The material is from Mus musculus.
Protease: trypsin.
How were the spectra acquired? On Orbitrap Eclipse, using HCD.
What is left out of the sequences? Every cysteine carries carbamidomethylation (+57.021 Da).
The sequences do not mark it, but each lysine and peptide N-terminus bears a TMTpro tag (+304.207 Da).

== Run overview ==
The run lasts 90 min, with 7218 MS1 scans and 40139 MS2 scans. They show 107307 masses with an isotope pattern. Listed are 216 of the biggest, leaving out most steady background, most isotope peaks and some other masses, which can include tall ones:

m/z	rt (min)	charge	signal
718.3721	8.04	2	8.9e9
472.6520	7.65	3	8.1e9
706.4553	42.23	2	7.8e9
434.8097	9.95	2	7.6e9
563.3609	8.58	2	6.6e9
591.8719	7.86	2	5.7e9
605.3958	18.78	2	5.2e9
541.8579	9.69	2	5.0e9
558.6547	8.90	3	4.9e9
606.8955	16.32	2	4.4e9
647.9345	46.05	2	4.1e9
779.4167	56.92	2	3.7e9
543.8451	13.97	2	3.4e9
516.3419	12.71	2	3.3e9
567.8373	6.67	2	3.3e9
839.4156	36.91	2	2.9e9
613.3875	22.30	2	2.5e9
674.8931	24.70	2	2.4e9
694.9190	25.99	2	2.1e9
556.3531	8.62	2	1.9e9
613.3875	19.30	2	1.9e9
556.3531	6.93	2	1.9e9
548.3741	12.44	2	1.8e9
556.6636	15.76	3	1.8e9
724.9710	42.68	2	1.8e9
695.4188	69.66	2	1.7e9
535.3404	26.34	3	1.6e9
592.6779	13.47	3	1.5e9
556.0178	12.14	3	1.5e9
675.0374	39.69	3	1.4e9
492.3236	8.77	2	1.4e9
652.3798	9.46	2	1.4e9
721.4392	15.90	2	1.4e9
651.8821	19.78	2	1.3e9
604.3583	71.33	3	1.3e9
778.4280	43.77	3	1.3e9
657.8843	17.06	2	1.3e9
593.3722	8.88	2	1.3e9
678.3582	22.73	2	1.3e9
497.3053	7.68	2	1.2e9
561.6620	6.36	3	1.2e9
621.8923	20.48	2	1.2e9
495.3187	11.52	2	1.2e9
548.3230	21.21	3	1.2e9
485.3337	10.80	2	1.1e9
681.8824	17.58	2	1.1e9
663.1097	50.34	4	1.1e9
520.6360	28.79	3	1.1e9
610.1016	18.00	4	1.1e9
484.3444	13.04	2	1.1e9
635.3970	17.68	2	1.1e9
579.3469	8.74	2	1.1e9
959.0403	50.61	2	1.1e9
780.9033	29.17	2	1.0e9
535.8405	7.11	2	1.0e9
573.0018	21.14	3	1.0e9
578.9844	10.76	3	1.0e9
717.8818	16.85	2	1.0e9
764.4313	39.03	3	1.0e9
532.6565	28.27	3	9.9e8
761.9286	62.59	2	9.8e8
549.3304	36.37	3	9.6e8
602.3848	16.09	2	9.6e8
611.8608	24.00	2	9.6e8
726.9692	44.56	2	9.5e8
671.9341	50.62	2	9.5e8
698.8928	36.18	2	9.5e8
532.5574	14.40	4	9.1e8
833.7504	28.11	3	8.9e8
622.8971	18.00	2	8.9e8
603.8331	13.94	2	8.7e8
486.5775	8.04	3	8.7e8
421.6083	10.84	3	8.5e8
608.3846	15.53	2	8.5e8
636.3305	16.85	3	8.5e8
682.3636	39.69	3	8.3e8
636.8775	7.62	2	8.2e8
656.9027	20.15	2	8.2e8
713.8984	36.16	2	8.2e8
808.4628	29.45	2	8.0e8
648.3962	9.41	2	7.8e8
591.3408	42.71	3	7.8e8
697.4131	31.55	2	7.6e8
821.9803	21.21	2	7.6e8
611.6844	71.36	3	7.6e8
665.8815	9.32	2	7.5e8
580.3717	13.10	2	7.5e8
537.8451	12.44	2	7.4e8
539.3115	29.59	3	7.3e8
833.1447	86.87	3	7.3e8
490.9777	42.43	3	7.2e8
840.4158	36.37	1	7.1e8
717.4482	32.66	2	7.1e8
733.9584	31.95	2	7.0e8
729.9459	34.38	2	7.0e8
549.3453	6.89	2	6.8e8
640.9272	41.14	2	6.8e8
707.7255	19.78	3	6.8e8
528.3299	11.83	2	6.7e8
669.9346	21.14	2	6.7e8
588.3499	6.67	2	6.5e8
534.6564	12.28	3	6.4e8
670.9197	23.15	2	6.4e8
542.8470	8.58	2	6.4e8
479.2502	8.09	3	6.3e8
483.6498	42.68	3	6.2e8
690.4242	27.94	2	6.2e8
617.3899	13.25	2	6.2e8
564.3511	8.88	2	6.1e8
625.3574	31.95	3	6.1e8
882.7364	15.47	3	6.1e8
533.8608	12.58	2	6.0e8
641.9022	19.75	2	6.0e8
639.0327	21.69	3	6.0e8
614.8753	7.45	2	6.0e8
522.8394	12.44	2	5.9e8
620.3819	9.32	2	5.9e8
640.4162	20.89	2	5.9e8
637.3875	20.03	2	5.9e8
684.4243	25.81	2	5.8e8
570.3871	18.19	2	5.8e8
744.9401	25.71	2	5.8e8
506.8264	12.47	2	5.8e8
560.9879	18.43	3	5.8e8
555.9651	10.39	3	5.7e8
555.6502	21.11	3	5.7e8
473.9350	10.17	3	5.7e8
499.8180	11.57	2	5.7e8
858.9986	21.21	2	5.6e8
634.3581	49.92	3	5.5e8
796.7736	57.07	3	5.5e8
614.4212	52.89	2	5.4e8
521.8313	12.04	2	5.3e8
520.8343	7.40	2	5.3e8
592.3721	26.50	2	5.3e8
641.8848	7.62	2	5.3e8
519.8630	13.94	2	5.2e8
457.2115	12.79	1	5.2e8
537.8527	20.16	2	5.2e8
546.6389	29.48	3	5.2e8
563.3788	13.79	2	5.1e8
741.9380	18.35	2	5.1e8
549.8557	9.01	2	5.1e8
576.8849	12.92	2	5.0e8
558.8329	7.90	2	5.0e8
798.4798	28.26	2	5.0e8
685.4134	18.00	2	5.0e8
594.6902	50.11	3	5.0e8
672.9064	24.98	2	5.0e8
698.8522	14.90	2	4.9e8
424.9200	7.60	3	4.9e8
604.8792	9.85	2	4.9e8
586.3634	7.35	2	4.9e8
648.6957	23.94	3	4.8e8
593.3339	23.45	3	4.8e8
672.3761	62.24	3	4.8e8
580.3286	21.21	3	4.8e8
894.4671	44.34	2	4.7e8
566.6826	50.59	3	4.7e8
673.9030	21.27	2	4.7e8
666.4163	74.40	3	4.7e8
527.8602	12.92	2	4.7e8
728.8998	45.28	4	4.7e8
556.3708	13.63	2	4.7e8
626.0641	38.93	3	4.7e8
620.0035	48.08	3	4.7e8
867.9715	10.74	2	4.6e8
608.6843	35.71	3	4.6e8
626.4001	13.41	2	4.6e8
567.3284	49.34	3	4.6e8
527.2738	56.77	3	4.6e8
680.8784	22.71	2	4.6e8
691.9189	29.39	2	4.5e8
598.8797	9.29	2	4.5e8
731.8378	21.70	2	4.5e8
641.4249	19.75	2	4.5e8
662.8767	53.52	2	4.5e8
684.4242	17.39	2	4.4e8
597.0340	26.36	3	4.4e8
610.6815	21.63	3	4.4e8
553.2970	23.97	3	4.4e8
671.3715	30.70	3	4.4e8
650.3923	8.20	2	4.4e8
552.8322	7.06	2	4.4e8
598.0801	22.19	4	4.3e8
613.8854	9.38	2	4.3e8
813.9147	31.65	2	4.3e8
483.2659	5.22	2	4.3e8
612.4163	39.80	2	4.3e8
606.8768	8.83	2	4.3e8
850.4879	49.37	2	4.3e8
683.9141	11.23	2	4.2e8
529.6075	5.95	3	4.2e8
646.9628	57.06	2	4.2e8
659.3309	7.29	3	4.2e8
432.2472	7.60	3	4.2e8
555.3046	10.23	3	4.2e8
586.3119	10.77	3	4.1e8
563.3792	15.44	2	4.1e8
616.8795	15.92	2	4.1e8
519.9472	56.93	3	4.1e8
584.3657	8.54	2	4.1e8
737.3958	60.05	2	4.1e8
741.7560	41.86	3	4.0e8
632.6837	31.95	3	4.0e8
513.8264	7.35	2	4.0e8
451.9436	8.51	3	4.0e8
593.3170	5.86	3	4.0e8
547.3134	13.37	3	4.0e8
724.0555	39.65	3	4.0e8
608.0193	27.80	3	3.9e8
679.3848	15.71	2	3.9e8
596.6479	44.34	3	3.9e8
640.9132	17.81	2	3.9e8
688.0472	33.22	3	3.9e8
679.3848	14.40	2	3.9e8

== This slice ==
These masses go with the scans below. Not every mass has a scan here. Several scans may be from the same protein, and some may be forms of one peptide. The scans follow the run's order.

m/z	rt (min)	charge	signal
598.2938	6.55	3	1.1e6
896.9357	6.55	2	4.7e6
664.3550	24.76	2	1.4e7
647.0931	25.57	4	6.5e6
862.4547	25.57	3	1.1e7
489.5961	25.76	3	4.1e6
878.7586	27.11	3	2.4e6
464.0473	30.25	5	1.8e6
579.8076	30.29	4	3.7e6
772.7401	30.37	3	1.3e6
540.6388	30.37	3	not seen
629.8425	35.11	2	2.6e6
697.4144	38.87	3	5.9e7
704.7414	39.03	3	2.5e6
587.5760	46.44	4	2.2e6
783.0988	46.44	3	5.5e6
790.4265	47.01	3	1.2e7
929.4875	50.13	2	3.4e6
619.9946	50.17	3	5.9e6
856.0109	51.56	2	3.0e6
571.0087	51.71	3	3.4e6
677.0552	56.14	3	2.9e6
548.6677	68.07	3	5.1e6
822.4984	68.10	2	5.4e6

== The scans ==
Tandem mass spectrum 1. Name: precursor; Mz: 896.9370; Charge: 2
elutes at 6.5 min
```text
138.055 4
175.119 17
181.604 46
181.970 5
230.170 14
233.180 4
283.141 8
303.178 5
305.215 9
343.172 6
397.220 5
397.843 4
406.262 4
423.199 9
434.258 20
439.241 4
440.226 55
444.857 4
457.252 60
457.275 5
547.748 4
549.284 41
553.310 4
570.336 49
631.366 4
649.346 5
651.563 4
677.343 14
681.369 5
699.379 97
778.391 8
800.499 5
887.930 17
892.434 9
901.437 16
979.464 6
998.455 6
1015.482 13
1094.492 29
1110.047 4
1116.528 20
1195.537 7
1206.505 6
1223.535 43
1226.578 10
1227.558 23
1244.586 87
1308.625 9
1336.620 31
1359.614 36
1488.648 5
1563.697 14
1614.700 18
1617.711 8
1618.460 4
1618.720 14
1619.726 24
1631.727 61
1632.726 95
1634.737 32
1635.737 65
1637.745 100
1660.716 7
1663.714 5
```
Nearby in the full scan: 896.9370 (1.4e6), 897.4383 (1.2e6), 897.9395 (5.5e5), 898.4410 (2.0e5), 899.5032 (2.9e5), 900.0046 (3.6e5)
Ions assigned:
y1 +R: 175.119
y2 +Q: 303.178
y4 +PG: 457.252
y5 +L: 570.336
y6 +E: 699.379
y8 +SD: 901.437
y9 +N: 1015.482
y10 +T: 1116.528
y11 +Q: 1244.586
y12 +D: 1359.614
b1 +E: 434.258
b2 +D: 549.284
b3 +Q: 677.343
b4 +T: 778.391
b5 +N: 892.434
b6 +S: 979.464
b7 +D: 1094.492
b8 +E: 1223.535
b9 +L: 1336.620
y3-NH3: 343.172
y4-H2O: 439.241
y4-NH3: 440.226
y5-NH3: 553.310
y6-H2O: 681.369
y9-NH3: 998.455
y11-H2O: 1226.578
y11-NH3: 1227.558
b8-NH3: 1206.505
a1: 406.262
a3: 649.346
a8: 1195.537
a9: 1308.625
parent-H2O++: 887.930
int. PGQ: 283.141
cleaved tag: 305.215
Match: EDQTNSDELPGQR, confident
Source protein: Surfeit locus protein 2 (Surf2, P09926)

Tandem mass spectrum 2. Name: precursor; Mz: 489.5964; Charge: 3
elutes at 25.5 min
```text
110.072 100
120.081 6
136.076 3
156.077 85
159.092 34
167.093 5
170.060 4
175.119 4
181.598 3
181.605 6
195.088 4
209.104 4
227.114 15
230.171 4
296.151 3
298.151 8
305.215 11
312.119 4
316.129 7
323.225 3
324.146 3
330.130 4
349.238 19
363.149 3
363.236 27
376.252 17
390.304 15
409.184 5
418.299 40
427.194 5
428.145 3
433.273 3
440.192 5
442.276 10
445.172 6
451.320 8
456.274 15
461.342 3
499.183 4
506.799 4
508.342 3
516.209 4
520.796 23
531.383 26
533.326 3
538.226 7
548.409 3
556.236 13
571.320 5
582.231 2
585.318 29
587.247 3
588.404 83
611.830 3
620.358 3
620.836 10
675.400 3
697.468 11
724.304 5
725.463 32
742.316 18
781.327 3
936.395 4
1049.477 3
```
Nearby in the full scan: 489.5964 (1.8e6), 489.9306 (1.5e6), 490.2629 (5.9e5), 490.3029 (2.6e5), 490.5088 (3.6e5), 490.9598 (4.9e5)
Ions assigned:
y1 +H: 156.077
y2 +A: 227.114
y3 +A: 298.151
y4 +E: 427.194
y5 +E: 556.236
y6 +W: 742.316
y7++ +H: 440.192
y8 +G: 936.395
y9 +L: 1049.477
b1 +L: 418.299
b2 +L: 531.383
b3 +G: 588.404
b4 +H: 725.463
b4++: 363.236
b5++ +W: 456.274
b6++ +E: 520.796
b7++ +E: 585.318
b8++ +A: 620.836
y2-H2O: 209.104
y4-H2O: 409.184
y5-H2O: 538.226
y6-H2O: 724.304
b8-H2O++: 611.830
a1: 390.304
a4: 697.468
int. GH-CO: 167.093
int. GH: 195.088
int. HW-CO: 296.151
int. EEA-H2O: 312.119
int. WE: 316.129
int. HW: 324.146
int. EEA: 330.130
int. WEE: 445.172
int. WEEA: 516.209
int. HWEE: 582.231
imm. H: 110.072
imm. W: 159.092
cleaved tag: 305.215
Match: LLGHWEEAAH, confident
Source protein: Hsc70-interacting protein (St13, Q99L47)

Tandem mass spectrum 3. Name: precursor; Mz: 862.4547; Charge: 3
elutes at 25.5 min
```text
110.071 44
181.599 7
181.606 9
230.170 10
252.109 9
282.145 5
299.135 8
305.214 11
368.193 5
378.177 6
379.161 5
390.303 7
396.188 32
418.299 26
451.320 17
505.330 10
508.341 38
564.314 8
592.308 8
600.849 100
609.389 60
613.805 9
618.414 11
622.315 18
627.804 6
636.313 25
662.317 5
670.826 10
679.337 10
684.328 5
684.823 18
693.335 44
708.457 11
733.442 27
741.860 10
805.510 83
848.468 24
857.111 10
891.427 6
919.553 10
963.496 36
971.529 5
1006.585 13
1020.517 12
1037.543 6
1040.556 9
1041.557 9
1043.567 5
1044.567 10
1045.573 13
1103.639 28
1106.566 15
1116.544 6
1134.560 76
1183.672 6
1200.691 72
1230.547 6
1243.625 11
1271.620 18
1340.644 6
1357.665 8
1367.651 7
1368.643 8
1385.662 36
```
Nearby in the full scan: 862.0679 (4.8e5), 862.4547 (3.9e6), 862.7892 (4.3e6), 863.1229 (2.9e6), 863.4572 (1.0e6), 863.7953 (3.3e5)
Ions assigned:
y1 +K: 451.320
y2 +G: 508.341
y3 +T: 609.389
y4 +V: 708.457
y5 +P: 805.510
y6 +N: 919.553
y7 +S: 1006.585
y8 +P: 1103.639
y9 +P: 1200.691
y9++: 600.849
b1 +L: 418.299
b2 +S: 505.330
b3 +L: 618.414
b4 +D: 733.442
b5 +D: 848.468
b6 +D: 963.496
b7 +G: 1020.517
b8 +N: 1134.560
b9 +H: 1271.620
b9++: 636.313
b10 +N: 1385.662
b10++: 693.335
b11++ +P: 741.860
y9-NH3: 1183.672
b8-H2O: 1116.544
b9-NH3++: 627.804
b10-H2O: 1367.651
b10-NH3: 1368.643
b10-H2O++: 684.328
b10-NH3++: 684.823
a1: 390.303
a8: 1106.566
a9: 1243.625
a10: 1357.665
int. NH: 252.109
int. PPS: 282.145
int. PSN: 299.135
int. NPPS: 396.188
int. PPSNPV: 592.308
imm. H: 110.071
cleaved tag: 305.214
Match: LSLDDDGNHNPPSNPVTGK, confident
Source protein: Bridge-like lipid transfer protein family member 3B (Bltp3b, A2RSJ4)

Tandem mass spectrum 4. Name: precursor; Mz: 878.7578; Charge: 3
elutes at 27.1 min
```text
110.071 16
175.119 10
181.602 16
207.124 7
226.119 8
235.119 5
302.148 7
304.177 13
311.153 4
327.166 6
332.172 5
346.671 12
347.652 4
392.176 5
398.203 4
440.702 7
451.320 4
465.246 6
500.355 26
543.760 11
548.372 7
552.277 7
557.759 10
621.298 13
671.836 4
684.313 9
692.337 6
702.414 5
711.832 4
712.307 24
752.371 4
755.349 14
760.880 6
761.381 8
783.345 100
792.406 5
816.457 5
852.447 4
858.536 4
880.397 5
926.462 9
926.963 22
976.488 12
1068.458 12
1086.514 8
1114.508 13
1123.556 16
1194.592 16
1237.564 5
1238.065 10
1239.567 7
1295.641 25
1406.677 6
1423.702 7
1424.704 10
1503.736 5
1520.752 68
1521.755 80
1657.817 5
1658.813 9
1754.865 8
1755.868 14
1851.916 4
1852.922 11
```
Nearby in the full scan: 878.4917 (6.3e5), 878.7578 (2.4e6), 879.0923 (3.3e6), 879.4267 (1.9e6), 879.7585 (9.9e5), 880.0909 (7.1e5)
Ions assigned:
y1 +R: 175.119
y4 +LVI: 500.355
y6 +SD: 702.414
y7 +N: 816.457
y8 +C: 976.488
y9 +F: 1123.556
y10 +A: 1194.592
y11 +T: 1295.641
y12 +Q: 1423.702
y13 +P: 1520.752
y13++: 760.880
y14 +H: 1657.817
y15 +P: 1754.865
y16 +P: 1851.916
y16++: 926.462
b1 +C: 465.246
b2 +S: 552.277
b3 +C: 712.307
b4 +A: 783.345
b5 +P: 880.397
b7 +PH: 1114.508
b7++: 557.759
y12-NH3: 1406.677
y13-NH3: 1503.736
y13-NH3++: 752.371
b10-H2O++: 711.832
a3: 684.313
a4: 755.349
a7: 1086.514
int. PH-CO: 207.124
int. PQ: 226.119
int. PH: 235.119
int. PQT: 327.166
int. PPH: 332.172
int. PQTA: 398.203
imm. H: 110.071
y13++ isotope: 761.381
y12 isotope: 1424.704
y13 isotope: 1521.755
y14 isotope: 1658.813
y15 isotope: 1755.868
Match: CSCAPPHPQTAFCNSDLVIR, confident
Source protein: Metalloproteinase inhibitor 1 (Timp1, P12032)

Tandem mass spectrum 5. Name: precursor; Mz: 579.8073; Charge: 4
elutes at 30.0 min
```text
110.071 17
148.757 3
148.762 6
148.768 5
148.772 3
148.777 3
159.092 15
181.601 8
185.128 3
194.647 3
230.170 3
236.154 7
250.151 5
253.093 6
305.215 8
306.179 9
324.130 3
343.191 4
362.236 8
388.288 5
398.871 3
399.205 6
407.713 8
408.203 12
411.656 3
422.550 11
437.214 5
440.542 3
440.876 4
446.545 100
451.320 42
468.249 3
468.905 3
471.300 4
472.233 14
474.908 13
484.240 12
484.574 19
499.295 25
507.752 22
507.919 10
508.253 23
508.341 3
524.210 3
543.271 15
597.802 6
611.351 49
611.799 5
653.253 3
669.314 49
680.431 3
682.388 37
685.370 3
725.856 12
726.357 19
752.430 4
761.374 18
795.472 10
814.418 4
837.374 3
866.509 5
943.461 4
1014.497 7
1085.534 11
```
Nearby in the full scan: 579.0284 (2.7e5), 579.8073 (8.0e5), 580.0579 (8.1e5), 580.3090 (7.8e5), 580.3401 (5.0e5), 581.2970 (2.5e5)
Ions assigned:
y1 +K: 451.320
y2 +C: 611.351
y2++: 306.179
y3 +A: 682.388
y4 +L: 795.472
y5 +A: 866.509
b1 +G: 362.236
b2 +H: 499.295
b2++: 250.151
b3 +W: 685.370
b3++: 343.191
b4 +E: 814.418
b4++: 407.713
b5 +E: 943.461
b5++: 472.233
b6 +A: 1014.497
b6++: 507.752
b7 +A: 1085.534
b7++: 543.271
b8++ +H: 611.799
b8+++: 408.203
b9++ +D: 669.314
b9+++: 446.545
b10++ +L: 725.856
b10+++: 484.240
b11++ +A: 761.374
b11+++: 507.919
a2: 471.300
int. LA: 185.128
int. HD: 253.093
int. AHD: 324.130
int. AHDL: 437.214
imm. H: 110.071
imm. W: 159.092
cleaved tag: 305.215
b10+++ isotope: 484.574
b6++ isotope: 508.253
b10++ isotope: 726.357
Match: GHWEEAAHDLALACK, confident
Source protein: Hsc70-interacting protein (St13, Q99L47)

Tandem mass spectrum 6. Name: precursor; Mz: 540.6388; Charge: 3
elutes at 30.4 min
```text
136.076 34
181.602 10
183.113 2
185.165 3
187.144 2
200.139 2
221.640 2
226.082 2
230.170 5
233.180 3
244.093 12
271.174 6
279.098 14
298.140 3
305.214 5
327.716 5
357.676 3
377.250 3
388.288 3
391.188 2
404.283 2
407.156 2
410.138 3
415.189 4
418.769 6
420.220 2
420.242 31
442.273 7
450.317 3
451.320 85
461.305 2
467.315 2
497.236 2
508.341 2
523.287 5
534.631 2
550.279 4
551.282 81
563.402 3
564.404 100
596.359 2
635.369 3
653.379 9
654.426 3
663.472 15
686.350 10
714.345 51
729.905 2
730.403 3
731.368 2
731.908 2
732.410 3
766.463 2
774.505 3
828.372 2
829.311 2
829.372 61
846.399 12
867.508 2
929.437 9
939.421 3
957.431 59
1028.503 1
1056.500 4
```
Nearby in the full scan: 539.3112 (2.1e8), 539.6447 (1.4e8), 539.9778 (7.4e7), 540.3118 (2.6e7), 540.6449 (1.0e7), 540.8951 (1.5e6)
Ions assigned:
y1 +K: 451.320
y2 +L: 564.404
y3 +V: 663.472
b1 +D: 420.242
b2 +M: 551.282
b3 +Y: 714.345
b4 +D: 829.372
b5 +Q: 957.431
b6 +V: 1056.500
y4-NH3: 774.505
b5-H2O: 939.421
a2: 523.287
a3: 686.350
a5: 929.437
a6: 1028.503
parent-H2O+++: 534.631
int. DQ: 244.093
int. YD: 279.098
int. YDQ: 407.156
int. MYD: 410.138
imm. Y: 136.076
cleaved tag: 305.214
Match: DMYDQVLK, confident
Source protein: Acetyl-CoA carboxylase 1 (Acaca, Q5SWU9)

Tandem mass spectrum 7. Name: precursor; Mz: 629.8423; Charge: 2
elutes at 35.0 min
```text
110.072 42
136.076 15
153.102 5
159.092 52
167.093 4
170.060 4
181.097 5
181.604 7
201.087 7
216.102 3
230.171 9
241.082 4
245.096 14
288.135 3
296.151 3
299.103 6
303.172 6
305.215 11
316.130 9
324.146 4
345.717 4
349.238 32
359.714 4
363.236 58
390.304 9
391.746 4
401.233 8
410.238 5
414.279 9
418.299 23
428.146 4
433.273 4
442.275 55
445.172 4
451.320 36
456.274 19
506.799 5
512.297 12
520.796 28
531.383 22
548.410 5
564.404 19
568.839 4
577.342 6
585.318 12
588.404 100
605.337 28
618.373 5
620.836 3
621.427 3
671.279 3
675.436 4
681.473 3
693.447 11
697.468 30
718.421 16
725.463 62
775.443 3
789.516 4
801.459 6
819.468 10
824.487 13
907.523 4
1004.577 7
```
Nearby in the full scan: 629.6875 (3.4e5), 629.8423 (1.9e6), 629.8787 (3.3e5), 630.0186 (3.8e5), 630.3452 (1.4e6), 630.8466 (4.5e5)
Relative to scan 2, the neutral mass is about 208.10 Da lighter. The peaks in common include that scan's b1, b2, b3, b4, b4++, b5++, b6++ and b7++.
Ions assigned:
y5: 671.279
b1 +L: 418.299
b2 +L: 531.383
b3 +G: 588.404
b4 +H: 725.463
b4++: 363.236
b5++ +W: 456.274
b6++ +E: 520.796
b7++ +E: 585.318
y2-H2O: 201.087
a1: 390.304
a4: 697.468
parent-H2O++: 620.836
int. WE-CO: 288.135
int. HW-CO: 296.151
int. WE: 316.130
int. HW: 324.146
int. WEE: 445.172
imm. H: 110.072
imm. W: 159.092
cleaved tag: 305.215
Match: LLGHWEEA, confident
Source protein: Hsc70-interacting protein (St13, Q99L47)

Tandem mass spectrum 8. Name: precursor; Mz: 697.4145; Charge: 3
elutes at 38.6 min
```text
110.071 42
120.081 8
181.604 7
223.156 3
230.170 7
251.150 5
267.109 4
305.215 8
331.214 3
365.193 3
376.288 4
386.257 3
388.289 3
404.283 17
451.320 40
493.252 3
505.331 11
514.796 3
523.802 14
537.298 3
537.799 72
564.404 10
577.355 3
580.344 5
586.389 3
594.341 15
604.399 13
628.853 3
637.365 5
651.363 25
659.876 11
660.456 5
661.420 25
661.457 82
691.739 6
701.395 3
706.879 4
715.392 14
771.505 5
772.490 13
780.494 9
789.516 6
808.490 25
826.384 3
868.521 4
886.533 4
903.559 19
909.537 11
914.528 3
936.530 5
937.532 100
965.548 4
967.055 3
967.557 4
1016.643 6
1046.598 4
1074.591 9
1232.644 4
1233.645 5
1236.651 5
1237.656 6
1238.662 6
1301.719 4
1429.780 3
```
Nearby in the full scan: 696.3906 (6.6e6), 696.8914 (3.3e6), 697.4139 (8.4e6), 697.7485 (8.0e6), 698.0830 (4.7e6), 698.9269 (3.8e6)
Ions assigned:
y1 +K: 451.320
y2 +I: 564.404
y3 +P: 661.457
y4 +Q: 789.516
y5 +N: 903.559
y6 +L: 1016.643
y7++ +H: 577.355
b1 +V: 404.283
b2 +T: 505.331
b3 +V: 604.399
b4 +G: 661.420
b5 +F: 808.490
b6 +E: 937.532
b7 +H: 1074.591
b7++: 537.799
b8++ +L: 594.341
b9 +N: 1301.719
b9++: 651.363
b10 +Q: 1429.780
b10++: 715.392
y4-H2O: 771.505
y4-NH3: 772.490
y5-NH3: 886.533
b3-H2O: 586.389
b10-NH3++: 706.879
a1: 376.288
a5: 780.494
a6: 909.537
a7: 1046.598
parent-NH3+++: 691.739
int. HL-CO: 223.156
int. HL: 251.150
int. EH: 267.109
int. HLN: 365.193
int. HLNQ: 493.252
imm. H: 110.071
imm. F: 120.081
cleaved tag: 305.215
Match: VTVGFEHLNQPIK, confident
Source protein: Transmembrane protein 181A (Tmem181a, A0A338P7C9)

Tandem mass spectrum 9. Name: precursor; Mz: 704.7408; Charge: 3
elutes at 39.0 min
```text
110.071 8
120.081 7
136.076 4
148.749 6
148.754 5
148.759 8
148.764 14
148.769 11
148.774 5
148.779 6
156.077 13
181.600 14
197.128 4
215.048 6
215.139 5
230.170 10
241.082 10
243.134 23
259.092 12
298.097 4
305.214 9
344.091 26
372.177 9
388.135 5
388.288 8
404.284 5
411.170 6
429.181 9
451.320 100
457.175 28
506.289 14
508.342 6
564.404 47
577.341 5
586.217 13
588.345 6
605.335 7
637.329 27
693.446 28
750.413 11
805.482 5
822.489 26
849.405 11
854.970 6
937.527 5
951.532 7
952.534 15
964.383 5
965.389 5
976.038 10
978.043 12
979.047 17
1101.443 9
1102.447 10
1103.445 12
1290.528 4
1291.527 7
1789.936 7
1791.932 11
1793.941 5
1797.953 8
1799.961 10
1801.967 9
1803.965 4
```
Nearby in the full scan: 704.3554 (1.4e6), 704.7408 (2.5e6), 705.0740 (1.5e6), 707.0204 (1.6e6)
Ions assigned: no assignments
Match: unknown

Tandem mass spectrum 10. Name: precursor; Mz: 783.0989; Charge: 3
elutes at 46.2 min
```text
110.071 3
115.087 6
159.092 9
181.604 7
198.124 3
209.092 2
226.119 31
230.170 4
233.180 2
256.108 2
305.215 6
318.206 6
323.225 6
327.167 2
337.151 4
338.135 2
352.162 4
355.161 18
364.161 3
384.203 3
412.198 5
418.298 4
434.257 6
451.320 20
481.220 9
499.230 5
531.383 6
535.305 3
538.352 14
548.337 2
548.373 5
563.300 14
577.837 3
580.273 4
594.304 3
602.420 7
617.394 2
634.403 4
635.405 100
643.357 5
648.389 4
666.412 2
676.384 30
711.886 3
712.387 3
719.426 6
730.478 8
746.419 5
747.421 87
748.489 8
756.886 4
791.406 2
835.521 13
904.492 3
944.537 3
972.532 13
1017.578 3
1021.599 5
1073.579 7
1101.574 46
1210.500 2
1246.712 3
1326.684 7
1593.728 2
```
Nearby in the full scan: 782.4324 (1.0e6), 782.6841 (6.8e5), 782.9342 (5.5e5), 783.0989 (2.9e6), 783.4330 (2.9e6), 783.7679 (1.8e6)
Ions assigned:
y1 +K: 451.320
y2 +S: 538.352
y3 +P: 635.405
y3++: 318.206
y4 +L: 748.489
y5 +S: 835.521
y6 +W: 1021.599
y8 +PQ: 1246.712
b1 +E: 434.257
b2 +E: 563.300
b3 +L: 676.384
b4 +A: 747.421
b6 +PQ: 972.532
b7 +E: 1101.574
b9 +PQ: 1326.684
y3-H2O: 617.394
y4-H2O: 730.478
a2: 535.305
a3: 648.389
a4: 719.426
a6: 944.537
a7: 1073.579
int. PQ-CO: 198.124
int. PQ: 226.119
int. PQE-H2O: 337.151
int. PQE: 355.161
int. PQW: 412.198
int. PQWS: 499.230
int. PQEPQ: 580.273
imm. W: 159.092
cleaved tag: 305.215
Match: EELAPQEPQWSLPSK, confident
Source protein: MAP7 domain-containing protein 1 (Map7d1, A2AJI0)

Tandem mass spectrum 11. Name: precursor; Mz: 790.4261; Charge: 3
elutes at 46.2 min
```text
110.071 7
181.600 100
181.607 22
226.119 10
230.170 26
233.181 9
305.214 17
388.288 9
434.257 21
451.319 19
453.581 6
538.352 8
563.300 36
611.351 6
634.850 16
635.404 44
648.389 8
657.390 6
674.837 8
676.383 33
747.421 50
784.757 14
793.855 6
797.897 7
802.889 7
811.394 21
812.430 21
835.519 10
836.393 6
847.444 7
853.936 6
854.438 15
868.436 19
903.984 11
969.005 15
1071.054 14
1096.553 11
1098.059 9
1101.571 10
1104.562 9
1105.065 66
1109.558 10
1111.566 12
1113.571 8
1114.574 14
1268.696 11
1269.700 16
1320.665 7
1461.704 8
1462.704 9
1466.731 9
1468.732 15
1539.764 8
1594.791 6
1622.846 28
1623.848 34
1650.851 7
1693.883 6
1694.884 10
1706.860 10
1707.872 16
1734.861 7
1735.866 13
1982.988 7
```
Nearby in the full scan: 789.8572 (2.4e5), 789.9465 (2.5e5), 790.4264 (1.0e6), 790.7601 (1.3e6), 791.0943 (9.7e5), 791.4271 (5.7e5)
Ions assigned: no assignments
Match: none found

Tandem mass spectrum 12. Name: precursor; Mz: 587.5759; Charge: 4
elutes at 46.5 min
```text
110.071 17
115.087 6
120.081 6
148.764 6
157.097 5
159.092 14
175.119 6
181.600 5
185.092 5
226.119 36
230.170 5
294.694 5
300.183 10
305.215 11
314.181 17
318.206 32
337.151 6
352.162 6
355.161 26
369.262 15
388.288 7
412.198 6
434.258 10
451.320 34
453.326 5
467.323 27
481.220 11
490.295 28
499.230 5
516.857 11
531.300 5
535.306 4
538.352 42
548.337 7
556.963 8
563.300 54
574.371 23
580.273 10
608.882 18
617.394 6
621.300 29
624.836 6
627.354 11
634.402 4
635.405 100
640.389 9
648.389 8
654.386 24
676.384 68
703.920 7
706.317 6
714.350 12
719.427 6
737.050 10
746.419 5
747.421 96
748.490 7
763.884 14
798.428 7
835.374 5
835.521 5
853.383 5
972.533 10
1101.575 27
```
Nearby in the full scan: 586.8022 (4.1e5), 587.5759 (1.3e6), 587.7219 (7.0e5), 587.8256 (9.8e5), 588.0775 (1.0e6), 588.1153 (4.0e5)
Same neutral mass as scan 10, in a different charge state and at about the same time. The peaks in common include that scan's b6, b7, y1, y2, y3, y3++, y4 and y5.
Ions assigned:
y1 +K: 451.320
y2 +S: 538.352
y3 +P: 635.405
y3++: 318.206
y4 +L: 748.490
y5 +S: 835.521
b1 +E: 434.258
b2 +E: 563.300
b3 +L: 676.384
b4 +A: 747.421
b6 +PQ: 972.533
b7 +E: 1101.575
y3-H2O: 617.394
a2: 535.306
a3: 648.389
a4: 719.427
int. PS-CO: 157.097
int. PS: 185.092
int. PQ: 226.119
int. PQE-H2O: 337.151
int. PQE: 355.161
int. PQW: 412.198
int. PQWS: 499.230
int. PQEPQ: 580.273
imm. W: 159.092
cleaved tag: 305.215
Match: EELAPQEPQWSLPSK, confident
Source protein: MAP7 domain-containing protein 1 (Map7d1, A2AJI0)

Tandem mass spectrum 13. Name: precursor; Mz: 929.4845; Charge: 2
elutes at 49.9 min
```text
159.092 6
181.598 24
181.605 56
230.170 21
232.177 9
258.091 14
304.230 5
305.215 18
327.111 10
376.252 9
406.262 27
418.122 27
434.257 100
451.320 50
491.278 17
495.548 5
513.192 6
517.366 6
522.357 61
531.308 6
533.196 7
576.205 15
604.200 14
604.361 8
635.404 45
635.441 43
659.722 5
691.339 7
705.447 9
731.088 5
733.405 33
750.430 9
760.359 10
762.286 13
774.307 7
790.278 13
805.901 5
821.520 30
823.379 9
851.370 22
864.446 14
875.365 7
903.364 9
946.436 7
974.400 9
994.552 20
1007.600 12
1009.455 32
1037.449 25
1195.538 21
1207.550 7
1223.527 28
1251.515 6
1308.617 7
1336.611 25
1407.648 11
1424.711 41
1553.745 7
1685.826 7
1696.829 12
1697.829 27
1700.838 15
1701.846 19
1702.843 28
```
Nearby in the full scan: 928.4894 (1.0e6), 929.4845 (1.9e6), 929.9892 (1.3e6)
Ions assigned:
y1 +K: 451.320
y2 +A: 522.357
y3 +L: 635.441
y4 +W: 821.520
y5 +W: 1007.600
y8 +PCC: 1424.711
b1 +E: 434.257
b2 +P: 531.308
b3 +C: 691.339
b4 +C: 851.370
b5 +W: 1037.449
b6 +W: 1223.527
b7 +L: 1336.611
b8 +A: 1407.648
a1: 406.262
a4: 823.379
a5: 1009.455
a6: 1195.538
a7: 1308.617
int. PC: 258.091
int. PCC: 418.122
int. CWW: 533.196
int. PCCW: 604.200
int. PCCWW: 790.278
int. PCCWWL: 903.364
imm. W: 159.092
cleaved tag: 305.215
Match: EPCCWWLAK, confident
Source protein: Fragile X messenger ribonucleoprotein 1 (Fmr1, P35922)

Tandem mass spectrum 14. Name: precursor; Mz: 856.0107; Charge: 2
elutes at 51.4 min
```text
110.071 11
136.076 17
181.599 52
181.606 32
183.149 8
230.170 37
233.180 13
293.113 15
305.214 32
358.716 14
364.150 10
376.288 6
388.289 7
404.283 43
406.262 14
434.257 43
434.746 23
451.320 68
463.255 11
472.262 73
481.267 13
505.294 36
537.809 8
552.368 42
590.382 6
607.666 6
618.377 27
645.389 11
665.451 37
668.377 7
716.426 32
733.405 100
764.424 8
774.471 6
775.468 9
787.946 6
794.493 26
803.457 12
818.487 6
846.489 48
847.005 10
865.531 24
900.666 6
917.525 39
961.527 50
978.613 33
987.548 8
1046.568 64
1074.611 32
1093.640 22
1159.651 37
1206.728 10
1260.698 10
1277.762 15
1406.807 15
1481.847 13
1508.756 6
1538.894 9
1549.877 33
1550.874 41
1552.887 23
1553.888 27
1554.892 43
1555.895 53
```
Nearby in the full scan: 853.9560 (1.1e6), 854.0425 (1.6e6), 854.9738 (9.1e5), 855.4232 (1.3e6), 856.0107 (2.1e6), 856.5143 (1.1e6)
Ions assigned:
y1 +K: 451.320
y2 +T: 552.368
y3 +L: 665.451
y4 +E: 794.493
y5 +A: 865.531
y6 +L: 978.613
y7 +D: 1093.640
y8 +L: 1206.728
y9 +A: 1277.762
b1 +E: 434.257
b2 +A: 505.294
b3 +L: 618.377
b4 +D: 733.405
b5 +L: 846.489
b6 +A: 917.525
b7 +E: 1046.568
b8 +L: 1159.651
b9 +T: 1260.698
a1: 406.262
a3: 590.382
parent-H2O++: 847.005
cleaved tag: 305.214
Match: EALDLAELTK, confident
Source protein: FUN14 domain-containing protein 2 (Fundc2, Q9D6K8)

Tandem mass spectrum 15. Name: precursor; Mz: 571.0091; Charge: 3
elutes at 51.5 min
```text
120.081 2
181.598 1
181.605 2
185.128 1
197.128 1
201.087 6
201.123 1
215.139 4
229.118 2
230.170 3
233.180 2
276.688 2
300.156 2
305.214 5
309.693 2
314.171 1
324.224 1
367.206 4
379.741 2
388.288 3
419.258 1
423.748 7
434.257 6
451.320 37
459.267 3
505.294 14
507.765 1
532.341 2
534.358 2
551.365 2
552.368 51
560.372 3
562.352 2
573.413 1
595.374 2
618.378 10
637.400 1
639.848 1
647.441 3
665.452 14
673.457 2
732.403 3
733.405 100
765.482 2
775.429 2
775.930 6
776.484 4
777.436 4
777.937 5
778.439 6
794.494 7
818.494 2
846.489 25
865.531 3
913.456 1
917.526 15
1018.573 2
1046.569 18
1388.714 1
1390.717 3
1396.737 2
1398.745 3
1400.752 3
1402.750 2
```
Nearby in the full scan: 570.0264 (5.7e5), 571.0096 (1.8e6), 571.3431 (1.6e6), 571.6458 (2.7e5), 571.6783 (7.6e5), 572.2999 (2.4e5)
Same neutral mass as scan 14, in a different charge state and at about the same time. Recurring here: scan 14's b5, b6, b7, y1, y2, y3, y4 and y5.
Ions assigned:
y1 +K: 451.320
y2 +T: 552.368
y2++: 276.688
y3 +L: 665.452
y4 +E: 794.494
y5 +A: 865.531
b1 +E: 434.257
b2 +A: 505.294
b3 +L: 618.378
b4 +D: 733.405
b5 +L: 846.489
b6 +A: 917.526
b7 +E: 1046.569
y2-H2O: 534.358
y3-H2O: 647.441
y3-H2O++: 324.224
y4-H2O: 776.484
a5: 818.494
a7: 1018.573
int. AL: 185.128
int. LT-H2O: 197.128
int. AE: 201.087
int. LD-CO: 201.123
int. LT: 215.139
int. LD: 229.118
int. ALD: 300.156
int. LAE: 314.171
cleaved tag: 305.214
Match: EALDLAELTK, confident
Source protein: FUN14 domain-containing protein 2 (Fundc2, Q9D6K8)

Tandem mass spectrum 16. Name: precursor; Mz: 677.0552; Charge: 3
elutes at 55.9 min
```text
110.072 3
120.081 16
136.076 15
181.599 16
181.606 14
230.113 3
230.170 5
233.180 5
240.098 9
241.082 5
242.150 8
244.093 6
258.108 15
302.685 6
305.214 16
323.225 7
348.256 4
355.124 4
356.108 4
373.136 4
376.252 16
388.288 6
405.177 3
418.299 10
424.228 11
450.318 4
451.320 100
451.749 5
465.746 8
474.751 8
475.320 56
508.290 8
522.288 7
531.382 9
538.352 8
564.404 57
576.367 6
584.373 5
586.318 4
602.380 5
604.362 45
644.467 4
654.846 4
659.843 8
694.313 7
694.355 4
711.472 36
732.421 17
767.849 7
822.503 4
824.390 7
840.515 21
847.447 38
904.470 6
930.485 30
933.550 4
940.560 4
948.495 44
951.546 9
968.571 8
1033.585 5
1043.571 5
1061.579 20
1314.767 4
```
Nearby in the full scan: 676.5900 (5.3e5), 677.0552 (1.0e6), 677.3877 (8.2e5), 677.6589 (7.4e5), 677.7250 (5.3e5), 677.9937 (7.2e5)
Ions assigned:
y1 +K: 451.320
y2 +L: 564.404
y3 +F: 711.472
y4 +E: 840.515
y5 +Q: 968.571
b1 +A: 376.252
b2 +V: 475.320
b3 +E: 604.362
b4 +Q: 732.421
b5 +D: 847.447
b6 +T: 948.495
b7 +L: 1061.579
y4-H2O: 822.503
y5-NH3: 951.546
b6-H2O: 930.485
b7-H2O: 1043.571
a1: 348.256
a3: 576.367
a7: 1033.585
int. EQ-CO: 230.113
int. EQ-H2O: 240.098
int. LQ: 242.150
int. QD: 244.093
int. EQ: 258.108
int. EQD-H2O: 355.124
int. EQD: 373.136
int. QEF: 405.177
imm. F: 120.081
cleaved tag: 305.214
Match: AVEQDTLQEFLK, confident
Source protein: SH3 domain-binding glutamic acid-rich-like protein 3 (Sh3bgrl3, Q91VW3)

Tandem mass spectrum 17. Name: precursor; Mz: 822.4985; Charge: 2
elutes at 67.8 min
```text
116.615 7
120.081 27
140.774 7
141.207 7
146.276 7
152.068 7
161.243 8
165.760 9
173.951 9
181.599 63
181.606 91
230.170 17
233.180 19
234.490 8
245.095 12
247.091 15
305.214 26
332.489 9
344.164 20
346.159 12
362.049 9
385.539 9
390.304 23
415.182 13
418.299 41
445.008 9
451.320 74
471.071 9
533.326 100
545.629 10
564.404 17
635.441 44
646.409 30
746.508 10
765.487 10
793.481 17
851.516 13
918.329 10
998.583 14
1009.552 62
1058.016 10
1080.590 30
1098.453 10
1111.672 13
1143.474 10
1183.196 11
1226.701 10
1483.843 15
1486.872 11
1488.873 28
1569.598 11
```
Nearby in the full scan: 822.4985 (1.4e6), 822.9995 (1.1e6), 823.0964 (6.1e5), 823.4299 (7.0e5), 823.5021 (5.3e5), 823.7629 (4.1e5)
Ions assigned:
y1 +K: 451.320
y2 +I: 564.404
y3 +A: 635.441
y5 +TD: 851.516
y6 +F: 998.583
y7 +L: 1111.672
y8 +D: 1226.701
b1 +I: 418.299
b2 +D: 533.326
b3 +L: 646.409
b4 +F: 793.481
b6 +TD: 1009.552
b7 +A: 1080.590
a1: 390.304
a4: 765.487
imm. F: 120.081
cleaved tag: 305.214
Match: IDLFTDAIK, confident
Source protein: Hsc70-interacting protein (St13, Q99L47)

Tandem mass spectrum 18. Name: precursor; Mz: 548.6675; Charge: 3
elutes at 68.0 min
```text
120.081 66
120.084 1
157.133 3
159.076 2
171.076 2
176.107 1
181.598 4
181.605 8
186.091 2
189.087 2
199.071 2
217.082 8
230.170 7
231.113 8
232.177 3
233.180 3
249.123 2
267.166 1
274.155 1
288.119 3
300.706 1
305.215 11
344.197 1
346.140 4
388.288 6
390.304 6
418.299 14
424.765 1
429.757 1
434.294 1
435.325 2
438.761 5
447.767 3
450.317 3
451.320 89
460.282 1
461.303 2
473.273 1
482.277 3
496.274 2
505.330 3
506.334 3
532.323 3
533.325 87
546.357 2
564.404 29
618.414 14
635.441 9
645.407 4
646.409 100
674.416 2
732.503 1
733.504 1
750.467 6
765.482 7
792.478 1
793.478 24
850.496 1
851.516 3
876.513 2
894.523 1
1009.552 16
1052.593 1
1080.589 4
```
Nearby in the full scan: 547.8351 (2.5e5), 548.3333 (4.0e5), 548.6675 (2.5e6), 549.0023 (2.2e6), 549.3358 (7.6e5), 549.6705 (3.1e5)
Same neutral mass as scan 17, in a different charge state and at about the same time. The peaks in common include scan 17's b3, b4, b6, b7, y1, y2, y3 and y5.
Ions assigned:
y1 +K: 451.320
y2 +I: 564.404
y3 +A: 635.441
y4 +D: 750.467
y5 +T: 851.516
b1 +I: 418.299
b2 +D: 533.325
b3 +L: 646.409
b4 +F: 793.478
b5 +T: 894.523
b6 +D: 1009.552
b7 +A: 1080.589
y1-NH3: 434.294
b5-H2O: 876.513
a1: 390.304
a2: 505.330
a3: 618.414
a4: 765.482
a7: 1052.593
int. TD-CO: 189.087
int. TD-H2O: 199.071
int. TD: 217.082
int. FT-H2O: 231.113
int. FT: 249.123
int. TDA: 288.119
imm. F: 120.081
cleaved tag: 305.215
Match: IDLFTDAIK, confident
Source protein: Hsc70-interacting protein (St13, Q99L47)

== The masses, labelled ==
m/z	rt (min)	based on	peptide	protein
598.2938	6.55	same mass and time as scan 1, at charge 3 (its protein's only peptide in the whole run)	EDQTNSDELPGQR	Surf2 (rests on one peptide)
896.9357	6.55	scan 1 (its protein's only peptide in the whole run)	EDQTNSDELPGQR	Surf2 (rests on one peptide)
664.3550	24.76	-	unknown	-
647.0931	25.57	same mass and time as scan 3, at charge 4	LSLDDDGNHNPPSNPVTGK	Bltp3b
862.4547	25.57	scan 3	LSLDDDGNHNPPSNPVTGK	Bltp3b
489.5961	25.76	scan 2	LLGHWEEAAH	St13
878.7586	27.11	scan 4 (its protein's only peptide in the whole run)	CSCAPPHPQTAFCNSDLVIR	Timp1 (rests on one peptide)
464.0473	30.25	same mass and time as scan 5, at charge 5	GHWEEAAHDLALACK	St13
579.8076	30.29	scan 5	GHWEEAAHDLALACK	St13
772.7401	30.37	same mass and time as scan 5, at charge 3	GHWEEAAHDLALACK	St13
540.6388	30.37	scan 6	DMYDQVLK	Acaca
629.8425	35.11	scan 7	LLGHWEEA	St13
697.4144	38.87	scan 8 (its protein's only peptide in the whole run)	VTVGFEHLNQPIK	Tmem181a (rests on one peptide)
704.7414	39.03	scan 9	unknown	-
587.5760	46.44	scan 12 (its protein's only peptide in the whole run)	EELAPQEPQWSLPSK	Map7d1 (rests on one peptide)
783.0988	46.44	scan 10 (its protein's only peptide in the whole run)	EELAPQEPQWSLPSK	Map7d1 (rests on one peptide)
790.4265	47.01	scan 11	unknown	-
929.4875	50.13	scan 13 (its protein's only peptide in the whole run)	EPCCWWLAK	Fmr1 (rests on one peptide)
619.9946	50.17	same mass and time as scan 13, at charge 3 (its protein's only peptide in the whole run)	EPCCWWLAK	Fmr1 (rests on one peptide)
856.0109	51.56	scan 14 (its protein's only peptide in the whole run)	EALDLAELTK	Fundc2 (rests on one peptide)
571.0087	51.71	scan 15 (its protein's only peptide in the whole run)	EALDLAELTK	Fundc2 (rests on one peptide)
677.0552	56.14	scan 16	AVEQDTLQEFLK	Sh3bgrl3
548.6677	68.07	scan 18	IDLFTDAIK	St13
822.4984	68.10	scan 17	IDLFTDAIK	St13

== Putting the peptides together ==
- Scans 2, 5, 7, 17 and 18: 4 peptides of Hsc70-interacting protein (St13, Q99L47). These scans cover residues 133-141 and 193-209 of its 371 residues.